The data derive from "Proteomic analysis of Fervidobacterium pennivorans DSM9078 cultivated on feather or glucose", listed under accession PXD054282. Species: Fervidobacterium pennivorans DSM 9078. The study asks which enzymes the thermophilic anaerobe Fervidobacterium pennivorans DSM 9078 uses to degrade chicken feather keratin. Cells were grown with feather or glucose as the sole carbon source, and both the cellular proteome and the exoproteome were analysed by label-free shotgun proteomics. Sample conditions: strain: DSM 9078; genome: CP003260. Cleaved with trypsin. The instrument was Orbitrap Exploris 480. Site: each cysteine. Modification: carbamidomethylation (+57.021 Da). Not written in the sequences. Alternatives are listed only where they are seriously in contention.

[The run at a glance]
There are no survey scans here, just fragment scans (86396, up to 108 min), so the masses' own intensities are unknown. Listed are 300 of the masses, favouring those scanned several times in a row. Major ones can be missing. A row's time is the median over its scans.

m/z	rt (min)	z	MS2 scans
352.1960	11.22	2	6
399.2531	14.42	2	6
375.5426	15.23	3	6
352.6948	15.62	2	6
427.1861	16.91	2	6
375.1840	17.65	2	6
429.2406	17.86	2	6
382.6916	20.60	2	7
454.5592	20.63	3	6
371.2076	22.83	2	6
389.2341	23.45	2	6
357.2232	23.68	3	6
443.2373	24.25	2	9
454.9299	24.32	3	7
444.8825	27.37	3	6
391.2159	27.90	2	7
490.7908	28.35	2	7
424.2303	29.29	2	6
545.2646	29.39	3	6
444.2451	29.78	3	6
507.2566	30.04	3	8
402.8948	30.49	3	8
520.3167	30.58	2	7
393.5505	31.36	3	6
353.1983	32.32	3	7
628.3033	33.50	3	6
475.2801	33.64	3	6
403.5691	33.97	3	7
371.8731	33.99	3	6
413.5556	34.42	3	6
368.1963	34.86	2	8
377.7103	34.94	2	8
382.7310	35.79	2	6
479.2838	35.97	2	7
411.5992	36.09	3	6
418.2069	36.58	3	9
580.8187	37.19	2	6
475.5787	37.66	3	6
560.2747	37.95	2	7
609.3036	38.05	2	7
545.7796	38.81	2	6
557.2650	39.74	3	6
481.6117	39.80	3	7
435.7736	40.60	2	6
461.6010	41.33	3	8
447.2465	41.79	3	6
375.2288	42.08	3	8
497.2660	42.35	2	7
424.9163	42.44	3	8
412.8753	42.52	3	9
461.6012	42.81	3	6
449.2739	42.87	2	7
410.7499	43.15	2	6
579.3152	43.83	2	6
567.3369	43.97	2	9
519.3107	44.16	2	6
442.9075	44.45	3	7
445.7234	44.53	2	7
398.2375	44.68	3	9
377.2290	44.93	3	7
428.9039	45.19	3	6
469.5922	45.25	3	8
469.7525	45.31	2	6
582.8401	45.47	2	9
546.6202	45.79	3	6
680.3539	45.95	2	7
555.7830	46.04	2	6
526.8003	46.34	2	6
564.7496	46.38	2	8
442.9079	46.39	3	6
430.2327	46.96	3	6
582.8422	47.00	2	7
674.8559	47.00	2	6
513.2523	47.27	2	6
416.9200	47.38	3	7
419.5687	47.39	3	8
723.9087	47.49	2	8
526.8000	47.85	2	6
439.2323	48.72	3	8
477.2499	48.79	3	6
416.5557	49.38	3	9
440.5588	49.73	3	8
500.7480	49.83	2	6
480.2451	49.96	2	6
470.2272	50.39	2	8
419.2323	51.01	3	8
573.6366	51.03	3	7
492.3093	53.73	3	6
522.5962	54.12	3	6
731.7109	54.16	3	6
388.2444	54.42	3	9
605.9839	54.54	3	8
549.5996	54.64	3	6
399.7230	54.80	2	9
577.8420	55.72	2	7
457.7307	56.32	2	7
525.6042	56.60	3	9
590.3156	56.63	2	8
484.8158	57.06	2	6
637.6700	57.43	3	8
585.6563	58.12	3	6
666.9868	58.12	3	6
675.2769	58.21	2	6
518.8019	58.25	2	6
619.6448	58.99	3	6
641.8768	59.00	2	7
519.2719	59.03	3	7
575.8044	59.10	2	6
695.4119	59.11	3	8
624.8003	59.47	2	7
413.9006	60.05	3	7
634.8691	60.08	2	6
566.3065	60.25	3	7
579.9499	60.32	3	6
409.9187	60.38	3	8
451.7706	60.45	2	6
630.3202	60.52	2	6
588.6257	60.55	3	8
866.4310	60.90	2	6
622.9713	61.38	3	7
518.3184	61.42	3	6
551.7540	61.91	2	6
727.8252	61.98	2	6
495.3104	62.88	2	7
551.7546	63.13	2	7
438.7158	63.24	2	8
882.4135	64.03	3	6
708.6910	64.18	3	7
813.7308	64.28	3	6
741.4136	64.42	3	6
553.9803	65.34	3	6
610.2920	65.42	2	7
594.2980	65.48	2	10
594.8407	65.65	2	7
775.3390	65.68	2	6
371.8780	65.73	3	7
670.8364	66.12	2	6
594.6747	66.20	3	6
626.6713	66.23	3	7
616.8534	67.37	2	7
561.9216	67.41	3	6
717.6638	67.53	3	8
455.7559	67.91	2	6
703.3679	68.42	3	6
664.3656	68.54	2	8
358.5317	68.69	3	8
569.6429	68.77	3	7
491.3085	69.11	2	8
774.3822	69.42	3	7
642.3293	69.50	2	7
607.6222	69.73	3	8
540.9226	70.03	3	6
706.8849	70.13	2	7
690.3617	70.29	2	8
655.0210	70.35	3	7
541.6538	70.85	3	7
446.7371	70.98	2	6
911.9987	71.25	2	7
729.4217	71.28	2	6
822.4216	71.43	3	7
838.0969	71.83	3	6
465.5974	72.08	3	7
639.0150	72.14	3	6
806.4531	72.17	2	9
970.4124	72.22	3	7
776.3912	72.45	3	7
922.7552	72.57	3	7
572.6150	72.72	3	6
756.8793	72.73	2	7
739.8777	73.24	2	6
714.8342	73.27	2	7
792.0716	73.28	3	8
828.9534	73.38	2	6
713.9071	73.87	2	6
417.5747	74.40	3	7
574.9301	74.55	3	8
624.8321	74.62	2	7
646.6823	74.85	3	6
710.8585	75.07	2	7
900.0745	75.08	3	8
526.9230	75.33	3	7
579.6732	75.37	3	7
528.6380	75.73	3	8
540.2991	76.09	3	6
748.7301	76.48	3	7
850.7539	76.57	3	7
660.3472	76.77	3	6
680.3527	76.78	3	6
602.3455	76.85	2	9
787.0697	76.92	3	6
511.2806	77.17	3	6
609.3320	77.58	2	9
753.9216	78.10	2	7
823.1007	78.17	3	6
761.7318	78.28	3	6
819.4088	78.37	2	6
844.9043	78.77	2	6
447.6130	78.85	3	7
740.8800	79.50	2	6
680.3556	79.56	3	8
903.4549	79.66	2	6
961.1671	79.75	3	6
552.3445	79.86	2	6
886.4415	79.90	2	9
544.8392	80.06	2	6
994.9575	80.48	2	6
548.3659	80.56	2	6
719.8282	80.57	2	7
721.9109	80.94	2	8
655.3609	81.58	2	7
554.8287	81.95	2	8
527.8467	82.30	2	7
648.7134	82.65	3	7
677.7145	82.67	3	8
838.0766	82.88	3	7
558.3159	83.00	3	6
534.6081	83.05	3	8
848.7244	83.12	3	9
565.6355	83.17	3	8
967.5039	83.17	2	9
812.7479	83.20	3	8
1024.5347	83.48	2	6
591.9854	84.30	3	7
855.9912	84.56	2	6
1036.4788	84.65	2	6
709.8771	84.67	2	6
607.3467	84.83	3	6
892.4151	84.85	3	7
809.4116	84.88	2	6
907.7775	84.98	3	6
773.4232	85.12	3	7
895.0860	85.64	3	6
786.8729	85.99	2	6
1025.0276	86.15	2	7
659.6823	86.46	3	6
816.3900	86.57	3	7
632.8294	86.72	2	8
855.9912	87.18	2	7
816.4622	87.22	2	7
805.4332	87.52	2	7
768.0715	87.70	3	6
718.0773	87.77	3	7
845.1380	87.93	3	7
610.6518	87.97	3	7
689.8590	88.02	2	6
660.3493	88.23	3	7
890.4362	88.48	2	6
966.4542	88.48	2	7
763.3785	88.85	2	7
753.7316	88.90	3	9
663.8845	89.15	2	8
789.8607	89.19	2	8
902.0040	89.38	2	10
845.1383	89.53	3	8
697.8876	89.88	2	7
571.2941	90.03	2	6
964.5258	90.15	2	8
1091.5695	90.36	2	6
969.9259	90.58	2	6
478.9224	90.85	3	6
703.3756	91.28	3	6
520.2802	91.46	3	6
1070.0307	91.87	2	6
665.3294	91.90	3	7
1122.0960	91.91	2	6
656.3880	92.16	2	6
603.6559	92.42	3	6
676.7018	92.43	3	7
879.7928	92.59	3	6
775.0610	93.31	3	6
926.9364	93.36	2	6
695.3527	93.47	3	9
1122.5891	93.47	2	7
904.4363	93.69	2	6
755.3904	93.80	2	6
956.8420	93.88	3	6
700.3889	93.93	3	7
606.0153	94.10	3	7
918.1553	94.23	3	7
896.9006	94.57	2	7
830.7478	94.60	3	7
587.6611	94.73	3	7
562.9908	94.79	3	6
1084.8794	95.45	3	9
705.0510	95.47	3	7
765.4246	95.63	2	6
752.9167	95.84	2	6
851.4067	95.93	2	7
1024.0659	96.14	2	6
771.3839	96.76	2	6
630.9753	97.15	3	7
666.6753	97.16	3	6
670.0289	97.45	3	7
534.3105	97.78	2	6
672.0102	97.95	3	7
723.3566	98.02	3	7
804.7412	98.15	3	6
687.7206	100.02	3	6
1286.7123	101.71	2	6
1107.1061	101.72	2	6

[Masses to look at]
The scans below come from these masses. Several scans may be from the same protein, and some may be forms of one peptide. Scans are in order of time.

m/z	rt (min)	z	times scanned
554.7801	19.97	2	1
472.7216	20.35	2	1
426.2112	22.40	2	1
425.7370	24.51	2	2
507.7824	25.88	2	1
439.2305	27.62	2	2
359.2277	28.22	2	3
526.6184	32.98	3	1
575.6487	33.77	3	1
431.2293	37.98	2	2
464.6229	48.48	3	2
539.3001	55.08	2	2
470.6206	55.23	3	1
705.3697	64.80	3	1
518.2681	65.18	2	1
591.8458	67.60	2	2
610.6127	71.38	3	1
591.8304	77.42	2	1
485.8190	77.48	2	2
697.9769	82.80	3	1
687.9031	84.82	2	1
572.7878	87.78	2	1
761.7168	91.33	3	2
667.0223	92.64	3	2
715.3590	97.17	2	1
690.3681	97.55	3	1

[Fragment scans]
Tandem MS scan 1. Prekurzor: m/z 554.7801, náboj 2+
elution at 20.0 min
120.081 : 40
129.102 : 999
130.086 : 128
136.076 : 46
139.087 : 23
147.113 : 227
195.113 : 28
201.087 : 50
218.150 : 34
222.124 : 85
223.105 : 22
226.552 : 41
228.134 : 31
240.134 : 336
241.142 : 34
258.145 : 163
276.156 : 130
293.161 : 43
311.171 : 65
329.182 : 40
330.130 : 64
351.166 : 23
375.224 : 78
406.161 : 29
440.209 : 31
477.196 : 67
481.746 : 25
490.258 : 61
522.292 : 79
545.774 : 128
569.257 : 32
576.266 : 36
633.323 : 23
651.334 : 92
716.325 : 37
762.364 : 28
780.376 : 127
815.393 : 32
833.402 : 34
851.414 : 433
Assignment: EKAEEFVEK, 99%
Protein: EDD domain protein, DegV family (Ferpe_0647, H9UB83)
Annotation:
imm. F: 120.081
y1-H2O: 129.102
y1-NH3: 130.086
y1: 147.113
int(AE): 201.087
b2-H2O: 240.134
b2: 258.145
y2: 276.156
b3-H2O: 311.171
b3: 329.182
int(AEE): 330.130
y3: 375.224
int(EEF): 406.161
b4-H2O: 440.209
int(AEEF): 477.196
y8-NH3 2+: 481.746
y8 2+: 490.258
y4: 522.292
p-H2O 2+: 545.774
b5-H2O: 569.257
y5-H2O: 633.323
y5: 651.334
b6-H2O: 716.325
y6-H2O: 762.364
y6: 780.376
b7-H2O: 815.393
b7: 833.402
y7: 851.414

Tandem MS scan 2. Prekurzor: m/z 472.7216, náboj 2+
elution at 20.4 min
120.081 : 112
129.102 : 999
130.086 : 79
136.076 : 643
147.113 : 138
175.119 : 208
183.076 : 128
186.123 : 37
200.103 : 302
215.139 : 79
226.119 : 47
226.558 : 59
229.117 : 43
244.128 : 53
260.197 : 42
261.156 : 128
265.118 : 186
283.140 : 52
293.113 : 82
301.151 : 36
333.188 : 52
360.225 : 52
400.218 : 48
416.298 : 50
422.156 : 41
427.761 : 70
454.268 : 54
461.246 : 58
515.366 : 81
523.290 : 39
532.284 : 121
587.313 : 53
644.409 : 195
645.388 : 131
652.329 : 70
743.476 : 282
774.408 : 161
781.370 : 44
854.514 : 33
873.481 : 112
Assignment: YEEYVNK, 99%
Protein: DUF7033 domain-containing protein (Ferpe_0111, H9U9S9)
Annotation:
y1-H2O: 129.102
y1-NH3: 130.086
imm. Y: 136.076
y1: 147.113
y2-NH3: 244.128
y2: 261.156
a2: 265.118
b2: 293.113
y3: 360.225
b3: 422.156
y4: 523.290
y5: 652.329
y6: 781.370
Probably co-isolated: AQVEVLKR, charge 2, m/z 471.79; its peaks: y1 175.119, b2 200.103, y3 416.298, y4 515.366, y5 644.409, y6 743.476

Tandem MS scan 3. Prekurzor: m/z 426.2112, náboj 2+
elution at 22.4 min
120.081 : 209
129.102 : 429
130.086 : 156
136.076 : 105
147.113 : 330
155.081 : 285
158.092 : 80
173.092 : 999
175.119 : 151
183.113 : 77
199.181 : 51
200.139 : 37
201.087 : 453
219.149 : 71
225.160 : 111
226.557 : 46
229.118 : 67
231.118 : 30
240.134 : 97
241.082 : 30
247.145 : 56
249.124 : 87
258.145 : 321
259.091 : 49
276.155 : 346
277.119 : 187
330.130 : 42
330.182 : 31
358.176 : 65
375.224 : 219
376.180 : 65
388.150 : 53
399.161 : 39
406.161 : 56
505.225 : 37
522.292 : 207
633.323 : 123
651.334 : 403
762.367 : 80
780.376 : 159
Against scan 1, this peptide measures about 257.14 Da lighter. Shared peaks include scan 1's y1, y2, y3, y4, y5 and y6.
Assignment: AEEFVEK, 99%
Protein: EDD domain protein, DegV family (Ferpe_0647, H9UB83)
Annotation:
imm. F: 120.081
y1-H2O: 129.102
y1-NH3: 130.086
y1: 147.113
a2: 173.092
b2: 201.087
int(FV-CO): 219.149
int(VE): 229.118
int(EE-H2O): 241.082
int(FV): 247.145
int(EF-CO): 249.124
y2-H2O: 258.145
int(EE): 259.091
y2: 276.155
int(EF): 277.119
b3: 330.130
y3: 375.224
int(EEF-H2O): 388.150
int(EEF): 406.161
y4: 522.292
y5-H2O: 633.323
y5: 651.334
y6-H2O: 762.367
y6: 780.376

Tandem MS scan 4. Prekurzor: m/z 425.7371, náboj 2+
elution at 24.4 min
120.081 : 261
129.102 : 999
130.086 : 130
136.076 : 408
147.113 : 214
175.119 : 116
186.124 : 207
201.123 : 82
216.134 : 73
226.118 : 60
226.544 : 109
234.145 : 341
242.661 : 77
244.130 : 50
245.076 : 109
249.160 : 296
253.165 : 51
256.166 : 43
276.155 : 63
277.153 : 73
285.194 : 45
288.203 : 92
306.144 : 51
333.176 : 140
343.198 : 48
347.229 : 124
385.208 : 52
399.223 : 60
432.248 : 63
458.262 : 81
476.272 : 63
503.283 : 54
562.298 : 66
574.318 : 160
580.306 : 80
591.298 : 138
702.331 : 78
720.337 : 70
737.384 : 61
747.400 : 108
Assignment: IYAAVGKE, 90% or ISFLNEK, 5%
Protein: EDD domain protein, DegV family (Ferpe_0647, H9UB83)
Annotation (first sequence):
imm. Y: 136.076
a2: 249.160
y2: 276.155
b2: 277.153
int(VGK): 285.194
int(YAA): 306.144
y3: 333.176
y4: 432.248
y5: 503.283
y6: 574.318
y7: 737.384

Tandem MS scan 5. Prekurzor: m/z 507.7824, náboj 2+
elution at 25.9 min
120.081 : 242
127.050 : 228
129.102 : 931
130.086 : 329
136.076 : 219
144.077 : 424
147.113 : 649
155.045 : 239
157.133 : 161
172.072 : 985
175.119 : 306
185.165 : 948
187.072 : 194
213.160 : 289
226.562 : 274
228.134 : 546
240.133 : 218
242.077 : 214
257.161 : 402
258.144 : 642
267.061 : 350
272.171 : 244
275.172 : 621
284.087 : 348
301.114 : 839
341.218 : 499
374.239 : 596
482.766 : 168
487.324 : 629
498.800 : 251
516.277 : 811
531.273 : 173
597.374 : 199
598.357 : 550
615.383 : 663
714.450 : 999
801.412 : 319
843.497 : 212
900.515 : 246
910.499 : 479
Assignment: NGEVQLVQK, 99%
Protein: EDD domain protein, DegV family (Ferpe_0647, H9UB83)
Annotation:
y1-H2O: 129.102
y1-NH3: 130.086
a2: 144.077
y1: 147.113
b2-NH3: 155.045
b2: 172.072
int(LV-CO): 185.165
int(GE): 187.072
int(LV): 213.160
int(VQ): 228.134
y2-H2O: 257.161
y2-NH3: 258.144
y2: 275.172
b3-NH3: 284.087
b3: 301.114
int(VQL): 341.218
y3: 374.239
y4: 487.324
y5-NH3: 598.357
y5: 615.383
y6: 714.450
y7: 843.497
y8: 900.515

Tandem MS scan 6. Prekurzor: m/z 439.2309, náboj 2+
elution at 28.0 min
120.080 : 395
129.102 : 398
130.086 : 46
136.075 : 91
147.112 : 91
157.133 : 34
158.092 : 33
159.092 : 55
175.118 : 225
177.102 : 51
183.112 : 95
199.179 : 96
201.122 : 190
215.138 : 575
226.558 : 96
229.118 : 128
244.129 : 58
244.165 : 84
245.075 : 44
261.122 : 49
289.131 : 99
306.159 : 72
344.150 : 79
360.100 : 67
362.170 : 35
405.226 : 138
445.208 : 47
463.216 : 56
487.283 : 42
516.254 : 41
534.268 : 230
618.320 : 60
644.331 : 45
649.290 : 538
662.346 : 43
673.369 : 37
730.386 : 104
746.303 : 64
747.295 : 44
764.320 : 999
Assignment: FGWDKPK, 99%
Protein: 4-diphosphocytidyl-2-methyl-D-erythritol synthase (Ferpe_0605, H9UB42)
Annotation:
imm. F: 120.080
y1-H2O: 129.102
y1-NH3: 130.086
y1: 147.112
imm. W: 159.092
a2: 177.102
y2: 244.165
y4: 487.283
y5: 673.369
y6: 730.386

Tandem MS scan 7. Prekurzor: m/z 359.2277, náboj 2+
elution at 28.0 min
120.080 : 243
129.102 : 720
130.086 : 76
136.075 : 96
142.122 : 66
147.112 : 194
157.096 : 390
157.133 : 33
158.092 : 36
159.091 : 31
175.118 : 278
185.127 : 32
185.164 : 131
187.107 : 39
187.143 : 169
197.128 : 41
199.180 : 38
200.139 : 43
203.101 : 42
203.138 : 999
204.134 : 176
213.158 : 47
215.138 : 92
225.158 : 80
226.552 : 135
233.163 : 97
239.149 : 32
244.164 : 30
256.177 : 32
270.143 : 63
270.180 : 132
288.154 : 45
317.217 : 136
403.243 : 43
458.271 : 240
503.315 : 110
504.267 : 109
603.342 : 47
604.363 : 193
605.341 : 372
Assignment: ITSVLGK, 99%
Protein: EDD domain protein, DegV family (Ferpe_0647, H9UB83)
Annotation:
y1-H2O: 129.102
y1-NH3: 130.086
y1: 147.112
y2-NH3: 187.107
a2: 187.143
b2-H2O: 197.128
y2: 204.134
b2: 215.138
int(TSV-H2O): 270.143
int(VLG): 270.180
int(TSV): 288.154
y3: 317.217
y5: 503.315
y6: 604.363

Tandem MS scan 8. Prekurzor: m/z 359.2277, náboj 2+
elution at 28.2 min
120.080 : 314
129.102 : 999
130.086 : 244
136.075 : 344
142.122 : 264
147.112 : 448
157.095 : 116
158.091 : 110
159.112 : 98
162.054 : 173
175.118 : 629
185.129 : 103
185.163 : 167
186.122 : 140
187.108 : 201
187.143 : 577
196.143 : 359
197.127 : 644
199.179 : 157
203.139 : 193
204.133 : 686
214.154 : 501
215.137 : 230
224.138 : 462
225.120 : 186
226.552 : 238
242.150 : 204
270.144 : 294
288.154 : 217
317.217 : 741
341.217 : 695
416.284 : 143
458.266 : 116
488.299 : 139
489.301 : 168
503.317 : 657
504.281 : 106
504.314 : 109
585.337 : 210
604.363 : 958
The same precursor as scan 7 and at about the same time. The peaks in common include scan 7's b2, y1, y2, y3, y5 and y6.
Assignment: ITSVLGK, 99%
Protein: EDD domain protein, DegV family (Ferpe_0647, H9UB83)
Annotation:
y1-H2O: 129.102
y1-NH3: 130.086
y1: 147.112
y2-H2O: 186.122
y2-NH3: 187.108
a2: 187.143
b2-H2O: 197.127
y2: 204.133
b2: 215.137
int(TSV-H2O): 270.144
int(TSV): 288.154
y3: 317.217
y4: 416.284
y5: 503.317
y6: 604.363

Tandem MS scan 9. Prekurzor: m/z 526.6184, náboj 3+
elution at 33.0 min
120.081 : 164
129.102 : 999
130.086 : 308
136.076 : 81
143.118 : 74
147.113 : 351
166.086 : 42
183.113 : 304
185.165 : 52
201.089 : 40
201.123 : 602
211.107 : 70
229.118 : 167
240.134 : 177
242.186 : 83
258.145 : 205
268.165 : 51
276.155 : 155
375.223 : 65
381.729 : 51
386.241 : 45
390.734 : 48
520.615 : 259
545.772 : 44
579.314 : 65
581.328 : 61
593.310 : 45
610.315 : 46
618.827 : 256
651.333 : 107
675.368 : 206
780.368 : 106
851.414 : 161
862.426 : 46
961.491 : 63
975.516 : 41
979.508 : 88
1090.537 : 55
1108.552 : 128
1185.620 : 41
Against scan 1, this peptide measures about 469.29 Da heavier. Recurring here: that scan's y1, y2, y3, y5 and y7.
Assignment: EVIKEKAEEFVEK, 99%
Protein: EDD domain protein, DegV family (Ferpe_0647, H9UB83)
Annotation:
imm. F: 120.081
y1-H2O: 129.102
y1-NH3: 130.086
y1: 147.113
a2: 201.123
b2-H2O: 211.107
b2: 229.118
int(IK): 242.186
y2-H2O: 258.145
y2: 276.155
y3: 375.223
int(KEK): 386.241
b7-H2O 2+: 390.734
p-H2O 3+: 520.615
y9-H2O 2+: 545.772
b5-H2O: 581.328
b10-H2O 2+: 593.310
y10-NH3 2+: 610.315
y10 2+: 618.827
y5: 651.333
y11 2+: 675.368
y7: 851.414
y8-H2O: 961.491
y8: 979.508
y9-H2O: 1090.537
y9: 1108.552
b10-H2O: 1185.620

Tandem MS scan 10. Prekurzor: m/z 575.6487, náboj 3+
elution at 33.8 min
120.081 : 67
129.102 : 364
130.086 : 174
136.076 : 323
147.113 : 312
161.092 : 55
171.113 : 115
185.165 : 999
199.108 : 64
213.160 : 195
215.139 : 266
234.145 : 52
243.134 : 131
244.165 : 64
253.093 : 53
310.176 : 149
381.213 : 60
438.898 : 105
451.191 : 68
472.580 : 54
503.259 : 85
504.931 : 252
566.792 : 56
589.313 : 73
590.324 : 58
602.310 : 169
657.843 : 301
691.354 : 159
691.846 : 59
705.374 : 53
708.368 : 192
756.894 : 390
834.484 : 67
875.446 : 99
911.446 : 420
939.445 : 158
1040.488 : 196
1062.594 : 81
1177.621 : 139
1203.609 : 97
Assignment: VIPTHDIDRPTVAYK, 99%
Protein: DUF7033 domain-containing protein (Ferpe_0111, H9U9S9)
Annotation:
y1-H2O: 129.102
y1-NH3: 130.086
imm. Y: 136.076
y1: 147.113
int(VA): 171.113
a2: 185.165
int(PT): 199.108
b2: 213.160
int(HD): 253.093
y2: 310.176
y3: 381.213
int(PTHD): 451.191
y12 3+: 472.580
y13 3+: 504.931
y10 2+: 589.313
y11 2+: 657.843
y12 2+: 708.368
y13 2+: 756.894
y7: 834.484
y9: 1062.594
y10: 1177.621

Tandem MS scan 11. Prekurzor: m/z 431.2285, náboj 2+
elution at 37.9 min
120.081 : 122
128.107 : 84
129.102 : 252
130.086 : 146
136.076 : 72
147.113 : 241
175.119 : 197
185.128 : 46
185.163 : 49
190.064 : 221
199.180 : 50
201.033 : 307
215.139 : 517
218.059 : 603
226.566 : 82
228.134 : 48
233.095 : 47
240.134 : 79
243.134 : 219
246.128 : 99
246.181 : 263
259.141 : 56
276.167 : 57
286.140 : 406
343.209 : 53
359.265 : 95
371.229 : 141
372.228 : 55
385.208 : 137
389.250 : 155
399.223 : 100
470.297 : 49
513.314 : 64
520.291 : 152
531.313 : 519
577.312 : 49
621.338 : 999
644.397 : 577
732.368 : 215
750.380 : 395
Assignment: GCIGDIVK, 99%
Protein: DUF7033 domain-containing protein (Ferpe_0111, H9U9S9)
Annotation:
y1-H2O: 129.102
y1-NH3: 130.086
y1: 147.113
a2: 190.064
b2: 218.059
y2: 246.181
int(IGD): 286.140
y3: 359.265
int(GDIV): 385.208
int(IGDI): 399.223
y5: 531.313
y6: 644.397

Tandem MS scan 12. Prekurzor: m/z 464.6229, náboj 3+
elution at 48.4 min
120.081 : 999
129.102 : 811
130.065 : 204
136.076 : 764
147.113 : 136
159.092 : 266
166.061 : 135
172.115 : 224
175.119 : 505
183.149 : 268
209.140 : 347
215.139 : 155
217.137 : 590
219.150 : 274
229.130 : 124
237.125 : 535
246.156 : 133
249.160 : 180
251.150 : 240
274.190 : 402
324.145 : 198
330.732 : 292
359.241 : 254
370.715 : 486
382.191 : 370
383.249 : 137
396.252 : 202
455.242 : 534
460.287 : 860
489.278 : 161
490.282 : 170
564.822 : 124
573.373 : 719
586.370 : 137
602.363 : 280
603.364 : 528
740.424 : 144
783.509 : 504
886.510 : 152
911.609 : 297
Assignment: MLHVKPILTIAR, 99%
Protein: EDD domain protein, DegV family (Ferpe_0647, H9UB83)
Annotation:
y1: 175.119
a2: 217.137
y2-NH3: 229.130
y2: 246.156
y3: 359.241
b3: 382.191
y7-H2O 2+: 383.249
y4: 460.287
y5: 573.373
y7: 783.509
y8: 911.609

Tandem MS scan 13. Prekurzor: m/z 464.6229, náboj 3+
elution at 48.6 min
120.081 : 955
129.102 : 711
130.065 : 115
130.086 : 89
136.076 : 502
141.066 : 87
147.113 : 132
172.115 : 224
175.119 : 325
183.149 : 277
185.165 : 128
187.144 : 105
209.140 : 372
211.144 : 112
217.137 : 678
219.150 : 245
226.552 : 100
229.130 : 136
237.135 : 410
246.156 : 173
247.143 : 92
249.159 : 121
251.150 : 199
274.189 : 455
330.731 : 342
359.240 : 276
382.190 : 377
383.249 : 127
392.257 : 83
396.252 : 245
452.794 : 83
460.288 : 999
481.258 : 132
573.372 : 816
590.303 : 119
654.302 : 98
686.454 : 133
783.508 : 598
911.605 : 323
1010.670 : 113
The same precursor as scan 12 and at about the same time. The peaks in common include that scan's b3, y1, y2, y3, y4, y5, y7 and y8.
Assignment: MLHVKPILTIAR, 99%
Protein: EDD domain protein, DegV family (Ferpe_0647, H9UB83)
Annotation:
y1: 175.119
int(PI-CO): 183.149
int(HV-CO): 209.140
int(PI): 211.144
a2: 217.137
y2-NH3: 229.130
int(HV): 237.135
y2: 246.156
int(LH): 251.150
y3: 359.240
b3: 382.190
y7-H2O 2+: 383.249
y7 2+: 392.257
y4: 460.288
b4: 481.258
y5: 573.372
y6: 686.454
y7: 783.508
y8: 911.605
y9: 1010.670

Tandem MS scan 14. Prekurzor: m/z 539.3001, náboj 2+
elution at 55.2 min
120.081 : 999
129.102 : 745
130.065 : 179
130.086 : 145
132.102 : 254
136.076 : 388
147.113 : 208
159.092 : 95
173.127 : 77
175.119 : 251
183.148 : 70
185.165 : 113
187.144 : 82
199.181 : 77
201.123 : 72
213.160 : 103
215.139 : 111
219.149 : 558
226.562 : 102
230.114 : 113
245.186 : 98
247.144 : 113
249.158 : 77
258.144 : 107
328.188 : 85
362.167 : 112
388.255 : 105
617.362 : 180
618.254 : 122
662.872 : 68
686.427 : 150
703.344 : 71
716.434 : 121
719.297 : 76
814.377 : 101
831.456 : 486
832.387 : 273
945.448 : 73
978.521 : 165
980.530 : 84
Assignment: VFDVTQLQK, 99%
Protein: EDD domain protein, DegV family (Ferpe_0647, H9UB83)
Annotation:
imm. F: 120.081
y1-H2O: 129.102
y1-NH3: 130.086
y1: 147.113
int(VT-CO): 173.127
int(VT): 201.123
a2: 219.149
int(TQ): 230.114
b2: 247.144
y2-NH3: 258.144
b3: 362.167
y3: 388.255
y5: 617.362
y6: 716.434
y7: 831.456
y8: 978.521

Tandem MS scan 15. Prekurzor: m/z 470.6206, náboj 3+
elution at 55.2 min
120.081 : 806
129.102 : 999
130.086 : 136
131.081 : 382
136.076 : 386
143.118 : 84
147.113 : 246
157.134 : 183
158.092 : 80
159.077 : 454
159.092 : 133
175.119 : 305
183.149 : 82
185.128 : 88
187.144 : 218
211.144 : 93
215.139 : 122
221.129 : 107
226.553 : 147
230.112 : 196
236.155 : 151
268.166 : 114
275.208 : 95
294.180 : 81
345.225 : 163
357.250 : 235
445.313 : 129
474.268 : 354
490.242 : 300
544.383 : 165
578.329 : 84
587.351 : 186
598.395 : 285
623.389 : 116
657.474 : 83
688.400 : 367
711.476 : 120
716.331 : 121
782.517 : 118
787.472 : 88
Assignment: VKNAPLVTIEGLR, 99%
Protein: Uncharacterized protein (Ferpe_1654, H9UDW9)
Annotation:
y1-NH3: 158.092
y1: 175.119
b2-NH3: 211.144
y5 2+: 294.180
y3: 345.225
y4: 474.268
y5: 587.351
b6: 623.389
y6: 688.400
y7: 787.472

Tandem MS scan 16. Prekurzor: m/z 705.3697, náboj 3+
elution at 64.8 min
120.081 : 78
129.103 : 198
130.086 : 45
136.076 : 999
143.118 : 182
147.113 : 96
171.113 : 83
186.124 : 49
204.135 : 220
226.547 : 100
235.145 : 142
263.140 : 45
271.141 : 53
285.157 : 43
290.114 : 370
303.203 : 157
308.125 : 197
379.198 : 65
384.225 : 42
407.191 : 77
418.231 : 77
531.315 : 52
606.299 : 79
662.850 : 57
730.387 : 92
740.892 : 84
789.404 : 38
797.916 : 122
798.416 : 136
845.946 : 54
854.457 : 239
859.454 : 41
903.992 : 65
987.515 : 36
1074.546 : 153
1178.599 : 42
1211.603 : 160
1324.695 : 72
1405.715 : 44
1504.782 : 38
Assignment: GSYVLNGVLHSQEAQLDVGK, 99%
Protein: Uncharacterized protein (Ferpe_1654, H9UDW9)
Annotation:
y1-H2O: 129.103
y1-NH3: 130.086
imm. Y: 136.076
y1: 147.113
y2-H2O: 186.124
y2: 204.135
int(YV-CO): 235.145
int(YV): 263.140
int(NGV): 271.141
int(LNG): 285.157
b3-H2O: 290.114
y3: 303.203
b3: 308.125
a4: 379.198
int(VLNG): 384.225
b4: 407.191
y4: 418.231
y5: 531.315
y12 2+: 662.850
y14 2+: 740.892
y15-NH3 2+: 789.404
y15 2+: 797.916
y15 2+ 13C: 798.416
y16-NH3 2+: 845.946
y16 2+: 854.457
y8: 859.454
y17 2+: 903.992
y9: 987.515
y10: 1074.546
y11: 1211.603
y12: 1324.695

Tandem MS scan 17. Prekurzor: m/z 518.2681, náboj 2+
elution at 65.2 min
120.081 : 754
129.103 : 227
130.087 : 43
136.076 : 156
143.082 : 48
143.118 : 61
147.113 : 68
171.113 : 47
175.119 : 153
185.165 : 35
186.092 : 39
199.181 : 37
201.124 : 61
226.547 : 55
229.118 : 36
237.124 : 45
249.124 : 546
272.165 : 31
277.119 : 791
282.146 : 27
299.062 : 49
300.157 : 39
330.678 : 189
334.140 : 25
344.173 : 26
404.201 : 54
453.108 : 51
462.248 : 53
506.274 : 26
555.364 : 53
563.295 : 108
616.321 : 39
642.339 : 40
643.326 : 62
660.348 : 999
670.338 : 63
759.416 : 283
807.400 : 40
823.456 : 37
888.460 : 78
Assignment: FEVPTTWR, 99%
Protein: DUF7033 domain-containing protein (Ferpe_0111, H9U9S9)
Annotation:
imm. F: 120.081
y1: 175.119
int(EV-CO): 201.124
int(EV): 229.118
a2: 249.124
b2: 277.119
int(PTT-H2O): 282.146
int(PTT): 300.157
y5 2+: 330.678
y2-NH3: 344.173
y3: 462.248
y4: 563.295
y5-H2O: 642.339
y5-NH3: 643.326
y5: 660.348
y6: 759.416
y7: 888.460

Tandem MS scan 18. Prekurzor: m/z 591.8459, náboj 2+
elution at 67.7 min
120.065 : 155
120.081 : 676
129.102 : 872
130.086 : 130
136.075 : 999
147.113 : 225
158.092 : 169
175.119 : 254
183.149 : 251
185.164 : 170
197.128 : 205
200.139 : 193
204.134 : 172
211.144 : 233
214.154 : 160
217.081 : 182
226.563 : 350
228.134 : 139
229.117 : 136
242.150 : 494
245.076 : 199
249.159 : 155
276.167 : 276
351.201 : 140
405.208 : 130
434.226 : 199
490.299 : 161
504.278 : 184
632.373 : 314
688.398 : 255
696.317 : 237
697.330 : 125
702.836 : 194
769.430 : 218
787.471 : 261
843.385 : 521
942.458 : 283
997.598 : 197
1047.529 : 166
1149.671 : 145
Relative to scan 15, the neutral mass is about 227.16 Da lighter. The peaks in common include that scan's y1, y6 and y7.
Assignment: NAPLVTIEGLR, 90%
Protein: Uncharacterized protein (Ferpe_1654, H9UDW9)
Annotation:
a2: 158.092
y1: 175.119
y9-H2O 2+: 490.299
y6: 688.398
y7: 787.471
y9: 997.598

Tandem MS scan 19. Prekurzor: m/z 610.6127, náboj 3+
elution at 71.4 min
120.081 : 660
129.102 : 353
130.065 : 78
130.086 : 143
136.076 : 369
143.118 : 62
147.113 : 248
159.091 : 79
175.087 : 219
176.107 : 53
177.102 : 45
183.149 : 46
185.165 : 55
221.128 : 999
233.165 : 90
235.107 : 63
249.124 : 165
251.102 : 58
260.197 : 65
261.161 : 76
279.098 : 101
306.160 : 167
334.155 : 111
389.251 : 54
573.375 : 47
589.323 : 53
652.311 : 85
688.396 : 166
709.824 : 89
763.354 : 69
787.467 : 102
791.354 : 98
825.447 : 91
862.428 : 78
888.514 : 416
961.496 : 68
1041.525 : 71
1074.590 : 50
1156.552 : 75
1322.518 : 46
Assignment: TFYDFDSEHVEEALK, 99%
Protein: DUF7033 domain-containing protein (Ferpe_0111, H9U9S9)
Annotation:
imm. F: 120.081
y1-H2O: 129.102
y1-NH3: 130.086
imm. Y: 136.076
y1: 147.113
a2: 221.128
b2: 249.124
int(YD-CO): 251.102
y2: 260.197
int(YD): 279.098
y5: 589.323
y11 2+: 652.311
y6: 688.396
y12 2+: 709.824
y13 2+: 791.354
y7: 825.447
y9: 1041.525
y10: 1156.552

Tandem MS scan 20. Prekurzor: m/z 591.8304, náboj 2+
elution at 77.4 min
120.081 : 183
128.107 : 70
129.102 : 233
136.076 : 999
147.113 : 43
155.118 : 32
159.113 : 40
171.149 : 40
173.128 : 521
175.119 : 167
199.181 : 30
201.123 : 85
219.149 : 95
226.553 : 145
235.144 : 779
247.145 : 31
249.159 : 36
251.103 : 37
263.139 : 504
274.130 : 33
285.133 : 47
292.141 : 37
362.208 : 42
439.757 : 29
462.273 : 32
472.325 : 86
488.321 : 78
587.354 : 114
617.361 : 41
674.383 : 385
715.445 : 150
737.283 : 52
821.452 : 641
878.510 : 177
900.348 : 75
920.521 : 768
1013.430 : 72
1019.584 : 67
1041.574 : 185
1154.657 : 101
Assignment: YVVFGESILR, 99%
Protein: Uncharacterized protein (Ferpe_1654, H9UDW9)
Annotation:
imm. F: 120.081
imm. Y: 136.076
int(SI-CO): 173.128
y1: 175.119
int(SI): 201.123
int(VF-CO): 219.149
a2: 235.144
int(VF): 247.145
b2: 263.139
b3: 362.208
y4: 488.321
y5: 617.361
y6: 674.383
y7: 821.452
y8: 920.521
y9: 1019.584

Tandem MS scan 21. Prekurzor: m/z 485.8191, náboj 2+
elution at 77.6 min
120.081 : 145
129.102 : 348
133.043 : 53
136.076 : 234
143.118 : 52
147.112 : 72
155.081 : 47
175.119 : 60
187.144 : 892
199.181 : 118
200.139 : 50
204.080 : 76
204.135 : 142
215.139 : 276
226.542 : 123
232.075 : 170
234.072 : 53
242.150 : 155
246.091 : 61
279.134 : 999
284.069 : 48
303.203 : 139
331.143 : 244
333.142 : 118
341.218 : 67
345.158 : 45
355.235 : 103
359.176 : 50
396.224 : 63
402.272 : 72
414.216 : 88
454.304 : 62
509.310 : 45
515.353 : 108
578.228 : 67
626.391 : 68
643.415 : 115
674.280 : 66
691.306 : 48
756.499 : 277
Assignment: TLLQLVVGK, 99%
Protein: 4-diphosphocytidyl-2-methyl-D-erythritol synthase (Ferpe_0605, H9UB42)
Annotation:
y1-H2O: 129.102
y1: 147.112
a2: 187.144
y2: 204.135
b2: 215.139
y3: 303.203
int(QLV): 341.218
int(LLQ): 355.235
y4: 402.272
int(LQLV): 454.304
y5: 515.353
y6-NH3: 626.391
y6: 643.415
y7: 756.499

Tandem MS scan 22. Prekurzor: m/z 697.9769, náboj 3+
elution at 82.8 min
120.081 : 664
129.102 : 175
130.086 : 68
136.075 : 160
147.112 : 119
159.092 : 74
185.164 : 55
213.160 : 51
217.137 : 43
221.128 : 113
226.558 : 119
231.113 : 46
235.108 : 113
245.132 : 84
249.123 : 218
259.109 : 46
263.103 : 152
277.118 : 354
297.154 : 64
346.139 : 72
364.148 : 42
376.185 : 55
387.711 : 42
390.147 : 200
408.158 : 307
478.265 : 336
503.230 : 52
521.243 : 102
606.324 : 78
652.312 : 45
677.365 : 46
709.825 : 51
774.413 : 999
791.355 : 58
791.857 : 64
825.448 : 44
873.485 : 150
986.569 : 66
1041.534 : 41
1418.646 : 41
Compared with scan 19, this peptide measures about 262.09 Da heavier. The peaks in common include that scan's y1, y7, y11 2+, y12 2+ and y13 2+. Shifted by that mass: that scan's y10 to 1418.646 (y12 here).
Assignment: FDTFYDFDSEHVEEALK, 99%
Protein: DUF7033 domain-containing protein (Ferpe_0111, H9U9S9)
Annotation:
imm. F: 120.081
y1-H2O: 129.102
y1-NH3: 130.086
imm. Y: 136.075
y1: 147.112
a2: 235.108
b2: 263.103
b3-H2O: 346.139
b3: 364.148
y11 2+: 652.312
y12 2+: 709.825
y13 2+: 791.355
y13 2+ 13C: 791.857
y7: 825.448
y12: 1418.646

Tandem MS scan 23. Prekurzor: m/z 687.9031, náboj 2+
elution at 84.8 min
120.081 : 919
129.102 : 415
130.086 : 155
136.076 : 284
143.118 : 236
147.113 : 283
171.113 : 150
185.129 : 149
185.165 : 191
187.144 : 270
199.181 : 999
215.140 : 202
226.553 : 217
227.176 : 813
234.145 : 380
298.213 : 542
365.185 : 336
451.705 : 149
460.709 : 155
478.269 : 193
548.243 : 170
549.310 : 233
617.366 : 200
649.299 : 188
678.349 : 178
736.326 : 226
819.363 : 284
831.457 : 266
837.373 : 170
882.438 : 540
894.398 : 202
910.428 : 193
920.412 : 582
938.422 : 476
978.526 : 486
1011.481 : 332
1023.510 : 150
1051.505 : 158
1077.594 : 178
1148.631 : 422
Compared with scan 14, the neutral mass is about 297.21 Da heavier. Shared peaks include that scan's y1, y5, y7 and y8.
Assignment: LIAVFDVTQLQK, 99%
Protein: EDD domain protein, DegV family (Ferpe_0647, H9UB83)
Annotation:
imm. F: 120.081
y1-H2O: 129.102
y1-NH3: 130.086
int(AV-CO): 143.118
y1: 147.113
int(AV): 171.113
int(IA): 185.129
a2: 199.181
b2: 227.176
b3: 298.213
y5: 617.366
y7: 831.457
y8: 978.526
y9: 1077.594
y10: 1148.631

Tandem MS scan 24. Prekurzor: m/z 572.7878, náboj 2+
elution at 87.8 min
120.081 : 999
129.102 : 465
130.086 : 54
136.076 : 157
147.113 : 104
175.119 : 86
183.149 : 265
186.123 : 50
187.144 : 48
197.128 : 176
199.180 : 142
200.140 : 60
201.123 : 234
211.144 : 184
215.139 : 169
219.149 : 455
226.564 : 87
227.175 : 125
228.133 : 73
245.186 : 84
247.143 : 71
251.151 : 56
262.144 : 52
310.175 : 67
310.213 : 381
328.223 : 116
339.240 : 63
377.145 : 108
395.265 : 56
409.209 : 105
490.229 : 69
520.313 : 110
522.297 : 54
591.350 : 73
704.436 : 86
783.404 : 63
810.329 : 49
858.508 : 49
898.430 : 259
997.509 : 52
Assignment: FVDFNLFDK, 99%
Protein: 4-diphosphocytidyl-2-methyl-D-erythritol synthase (Ferpe_0605, H9UB42)
Annotation:
imm. F: 120.081
y1-H2O: 129.102
y1-NH3: 130.086
y1: 147.113
a2: 219.149
b2: 247.143
y2: 262.144
int(DFN): 377.145
y3: 409.209
int(DFNL): 490.229
y4: 522.297
y6: 783.404
y7: 898.430
y8: 997.509

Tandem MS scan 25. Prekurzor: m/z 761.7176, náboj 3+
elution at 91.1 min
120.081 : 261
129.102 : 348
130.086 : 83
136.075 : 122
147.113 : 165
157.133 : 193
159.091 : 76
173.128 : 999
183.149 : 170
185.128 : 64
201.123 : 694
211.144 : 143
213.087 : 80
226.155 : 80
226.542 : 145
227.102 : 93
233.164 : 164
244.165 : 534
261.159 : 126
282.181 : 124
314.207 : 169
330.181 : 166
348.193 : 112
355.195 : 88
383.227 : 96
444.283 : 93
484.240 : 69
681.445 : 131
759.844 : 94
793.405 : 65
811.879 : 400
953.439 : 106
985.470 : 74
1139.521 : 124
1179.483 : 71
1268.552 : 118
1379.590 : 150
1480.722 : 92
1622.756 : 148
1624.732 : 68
Assignment: TVLFSIPEKEWCSFDSLPK, 99%
Protein: DUF7033 domain-containing protein (Ferpe_0111, H9U9S9)
Annotation:
imm. F: 120.081
y1-H2O: 129.102
y1-NH3: 130.086
y1: 147.113
imm. W: 159.091
a2: 173.128
int(IP-CO): 183.149
b2: 201.123
int(IP): 211.144
y2-H2O: 226.155
int(PE): 227.102
int(LF-CO): 233.164
y2: 244.165
int(LF): 261.159
b3: 314.207
int(LFS-H2O): 330.181
int(LFS): 348.193
int(PEK): 355.195
y4: 444.283
int(PEKE): 484.240
y7: 793.405
y13 2+: 811.879
y8: 953.439
y16 2+: 985.470
y9: 1139.521
y10: 1268.552
y13: 1622.756

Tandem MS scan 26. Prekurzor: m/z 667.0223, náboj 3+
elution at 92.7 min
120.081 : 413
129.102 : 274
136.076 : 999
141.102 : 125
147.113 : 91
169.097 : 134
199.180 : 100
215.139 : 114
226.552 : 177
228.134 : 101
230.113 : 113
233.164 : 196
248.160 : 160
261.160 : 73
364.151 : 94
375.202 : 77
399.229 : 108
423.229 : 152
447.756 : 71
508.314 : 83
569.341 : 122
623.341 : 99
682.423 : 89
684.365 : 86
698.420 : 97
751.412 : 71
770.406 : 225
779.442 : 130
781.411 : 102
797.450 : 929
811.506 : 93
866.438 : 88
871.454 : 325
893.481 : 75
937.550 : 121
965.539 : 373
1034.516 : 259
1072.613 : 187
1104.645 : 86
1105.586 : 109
Assignment: LGRLELDPAYTFDFITK, 99%
Protein: DUF7033 domain-containing protein (Ferpe_0111, H9U9S9)
Annotation:
imm. F: 120.081
y1-H2O: 129.102
imm. Y: 136.076
int(PA-CO): 141.102
y1: 147.113
int(PA): 169.097
int(IT): 215.139
int(FI-CO): 233.164
y2: 248.160
int(FI): 261.160
int(TFD): 364.151
b7 2+: 399.229
b8 2+: 447.756
y4: 508.314
b5: 569.341
y5: 623.341
b6: 682.423
y6: 770.406
b7-H2O: 779.442
b7: 797.450
y7: 871.454
a9: 937.550
b9: 965.539
y8: 1034.516

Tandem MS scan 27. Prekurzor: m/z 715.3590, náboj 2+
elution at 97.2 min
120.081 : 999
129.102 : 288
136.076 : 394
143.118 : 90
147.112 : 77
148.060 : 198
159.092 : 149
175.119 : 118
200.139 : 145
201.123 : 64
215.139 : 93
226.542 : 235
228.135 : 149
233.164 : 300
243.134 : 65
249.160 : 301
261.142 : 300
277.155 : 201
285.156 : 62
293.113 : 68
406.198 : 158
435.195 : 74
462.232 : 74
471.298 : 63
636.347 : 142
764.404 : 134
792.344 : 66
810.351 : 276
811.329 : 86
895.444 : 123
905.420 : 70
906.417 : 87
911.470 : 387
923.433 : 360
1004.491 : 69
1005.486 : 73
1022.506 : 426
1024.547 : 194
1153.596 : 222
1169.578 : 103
Assignment: EHSVWNGLVFLE, 90%
Protein: 4-diphosphocytidyl-2-methyl-D-erythritol synthase (Ferpe_0605, H9UB42)
Annotation:
imm. F: 120.081
y1: 148.060
imm. W: 159.092
y2-H2O: 243.134
y2: 261.142
int(NGL): 285.156
b4-H2O: 435.195
b7-H2O: 792.344
b7: 810.351
a8: 895.444
b8-H2O: 905.420
b8-NH3: 906.417
b8: 923.433
b9-H2O: 1004.491
b9-NH3: 1005.486
b9: 1022.506
b10: 1169.578

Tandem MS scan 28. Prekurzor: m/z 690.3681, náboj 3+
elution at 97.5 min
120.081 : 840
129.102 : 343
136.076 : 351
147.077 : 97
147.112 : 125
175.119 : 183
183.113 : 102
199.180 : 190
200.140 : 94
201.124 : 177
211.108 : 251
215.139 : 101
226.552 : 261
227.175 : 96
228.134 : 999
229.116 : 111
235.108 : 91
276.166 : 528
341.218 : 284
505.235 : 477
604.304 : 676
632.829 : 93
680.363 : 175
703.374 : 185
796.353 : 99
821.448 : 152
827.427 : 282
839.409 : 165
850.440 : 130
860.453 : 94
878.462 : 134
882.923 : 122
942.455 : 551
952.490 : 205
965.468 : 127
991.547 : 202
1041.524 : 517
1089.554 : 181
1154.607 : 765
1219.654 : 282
Assignment: KLLSEYGSLLDFVVGGDTR, 99%
Protein: 4-diphosphocytidyl-2-methyl-D-erythritol synthase (Ferpe_0605, H9UB42)
Annotation:
imm. F: 120.081
imm. Y: 136.076
y1: 175.119
y2: 276.166
y5: 505.235
y6: 604.304
y7: 703.374
y8: 850.440
b8-H2O: 860.453
b8: 878.462
y9: 965.468
b9: 991.547
b11: 1219.654

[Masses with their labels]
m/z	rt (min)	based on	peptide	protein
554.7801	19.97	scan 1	EKAEEFVEK	EDD domain protein, DegV family (H9UB83)
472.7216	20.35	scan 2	YEEYVNK	DUF7033 domain-containing protein (H9U9S9)
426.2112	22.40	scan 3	AEEFVEK	EDD domain protein, DegV family (H9UB83)
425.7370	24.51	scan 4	IYAAVGKE	EDD domain protein, DegV family (H9UB83)
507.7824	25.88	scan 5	NGEVQLVQK	EDD domain protein, DegV family (H9UB83)
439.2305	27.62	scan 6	FGWDKPK	4-diphosphocytidyl-2-methyl-D-erythritol synthase (H9UB42)
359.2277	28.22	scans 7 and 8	ITSVLGK	EDD domain protein, DegV family (H9UB83)
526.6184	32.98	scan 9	EVIKEKAEEFVEK	EDD domain protein, DegV family (H9UB83)
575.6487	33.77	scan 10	VIPTHDIDRPTVAYK	DUF7033 domain-containing protein (H9U9S9)
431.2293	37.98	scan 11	GCIGDIVK	DUF7033 domain-containing protein (H9U9S9)
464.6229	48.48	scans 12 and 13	MLHVKPILTIAR	EDD domain protein, DegV family (H9UB83)
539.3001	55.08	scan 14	VFDVTQLQK	EDD domain protein, DegV family (H9UB83)
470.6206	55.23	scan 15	VKNAPLVTIEGLR	Uncharacterized protein (H9UDW9)
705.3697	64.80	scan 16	GSYVLNGVLHSQEAQLDVGK	Uncharacterized protein (H9UDW9)
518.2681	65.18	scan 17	FEVPTTWR	DUF7033 domain-containing protein (H9U9S9)
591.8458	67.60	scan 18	NAPLVTIEGLR	Uncharacterized protein (H9UDW9)
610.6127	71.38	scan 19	TFYDFDSEHVEEALK	DUF7033 domain-containing protein (H9U9S9)
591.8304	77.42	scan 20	YVVFGESILR	Uncharacterized protein (H9UDW9)
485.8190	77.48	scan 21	TLLQLVVGK	4-diphosphocytidyl-2-methyl-D-erythritol synthase (H9UB42)
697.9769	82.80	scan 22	FDTFYDFDSEHVEEALK	DUF7033 domain-containing protein (H9U9S9)
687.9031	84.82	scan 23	LIAVFDVTQLQK	EDD domain protein, DegV family (H9UB83)
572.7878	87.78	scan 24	FVDFNLFDK	4-diphosphocytidyl-2-methyl-D-erythritol synthase (H9UB42)
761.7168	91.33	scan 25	TVLFSIPEKEWCSFDSLPK	DUF7033 domain-containing protein (H9U9S9)
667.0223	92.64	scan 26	LGRLELDPAYTFDFITK	DUF7033 domain-containing protein (H9U9S9)
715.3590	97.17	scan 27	EHSVWNGLVFLE	4-diphosphocytidyl-2-methyl-D-erythritol synthase (H9UB42)
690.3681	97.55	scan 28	KLLSEYGSLLDFVVGGDTR	4-diphosphocytidyl-2-methyl-D-erythritol synthase (H9UB42)

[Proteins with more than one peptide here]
- Scans 1, 3, 4, 5, 7, 8, 9, 12, 13, 14 and 23: 9 peptides of EDD domain protein, DegV family (Ferpe_0647, H9UB83). These scans cover residues 139-150, 157-184, 193-205 and 215-222 of its 265 residues.
- Scans 2, 10, 11, 17, 19, 22, 25 and 26: 8 peptides of DUF7033 domain-containing protein (Ferpe_0111, H9U9S9). These scans cover residues 57-75, 135-141, 194-208, 217-224, 239-255, 277-293 and 347-354 of its 467 residues.
- Scans 6, 21, 24, 27 and 28: 5 peptides of 4-diphosphocytidyl-2-methyl-D-erythritol synthase (Ferpe_0605, H9UB42). These scans cover residues 18-24, 36-53 and 68-98 of its 236 residues.
- Scans 15, 16, 18 and 20: 4 peptides of Uncharacterized protein (Ferpe_1654, H9UDW9). These scans cover residues 53-95 of its 117 residues.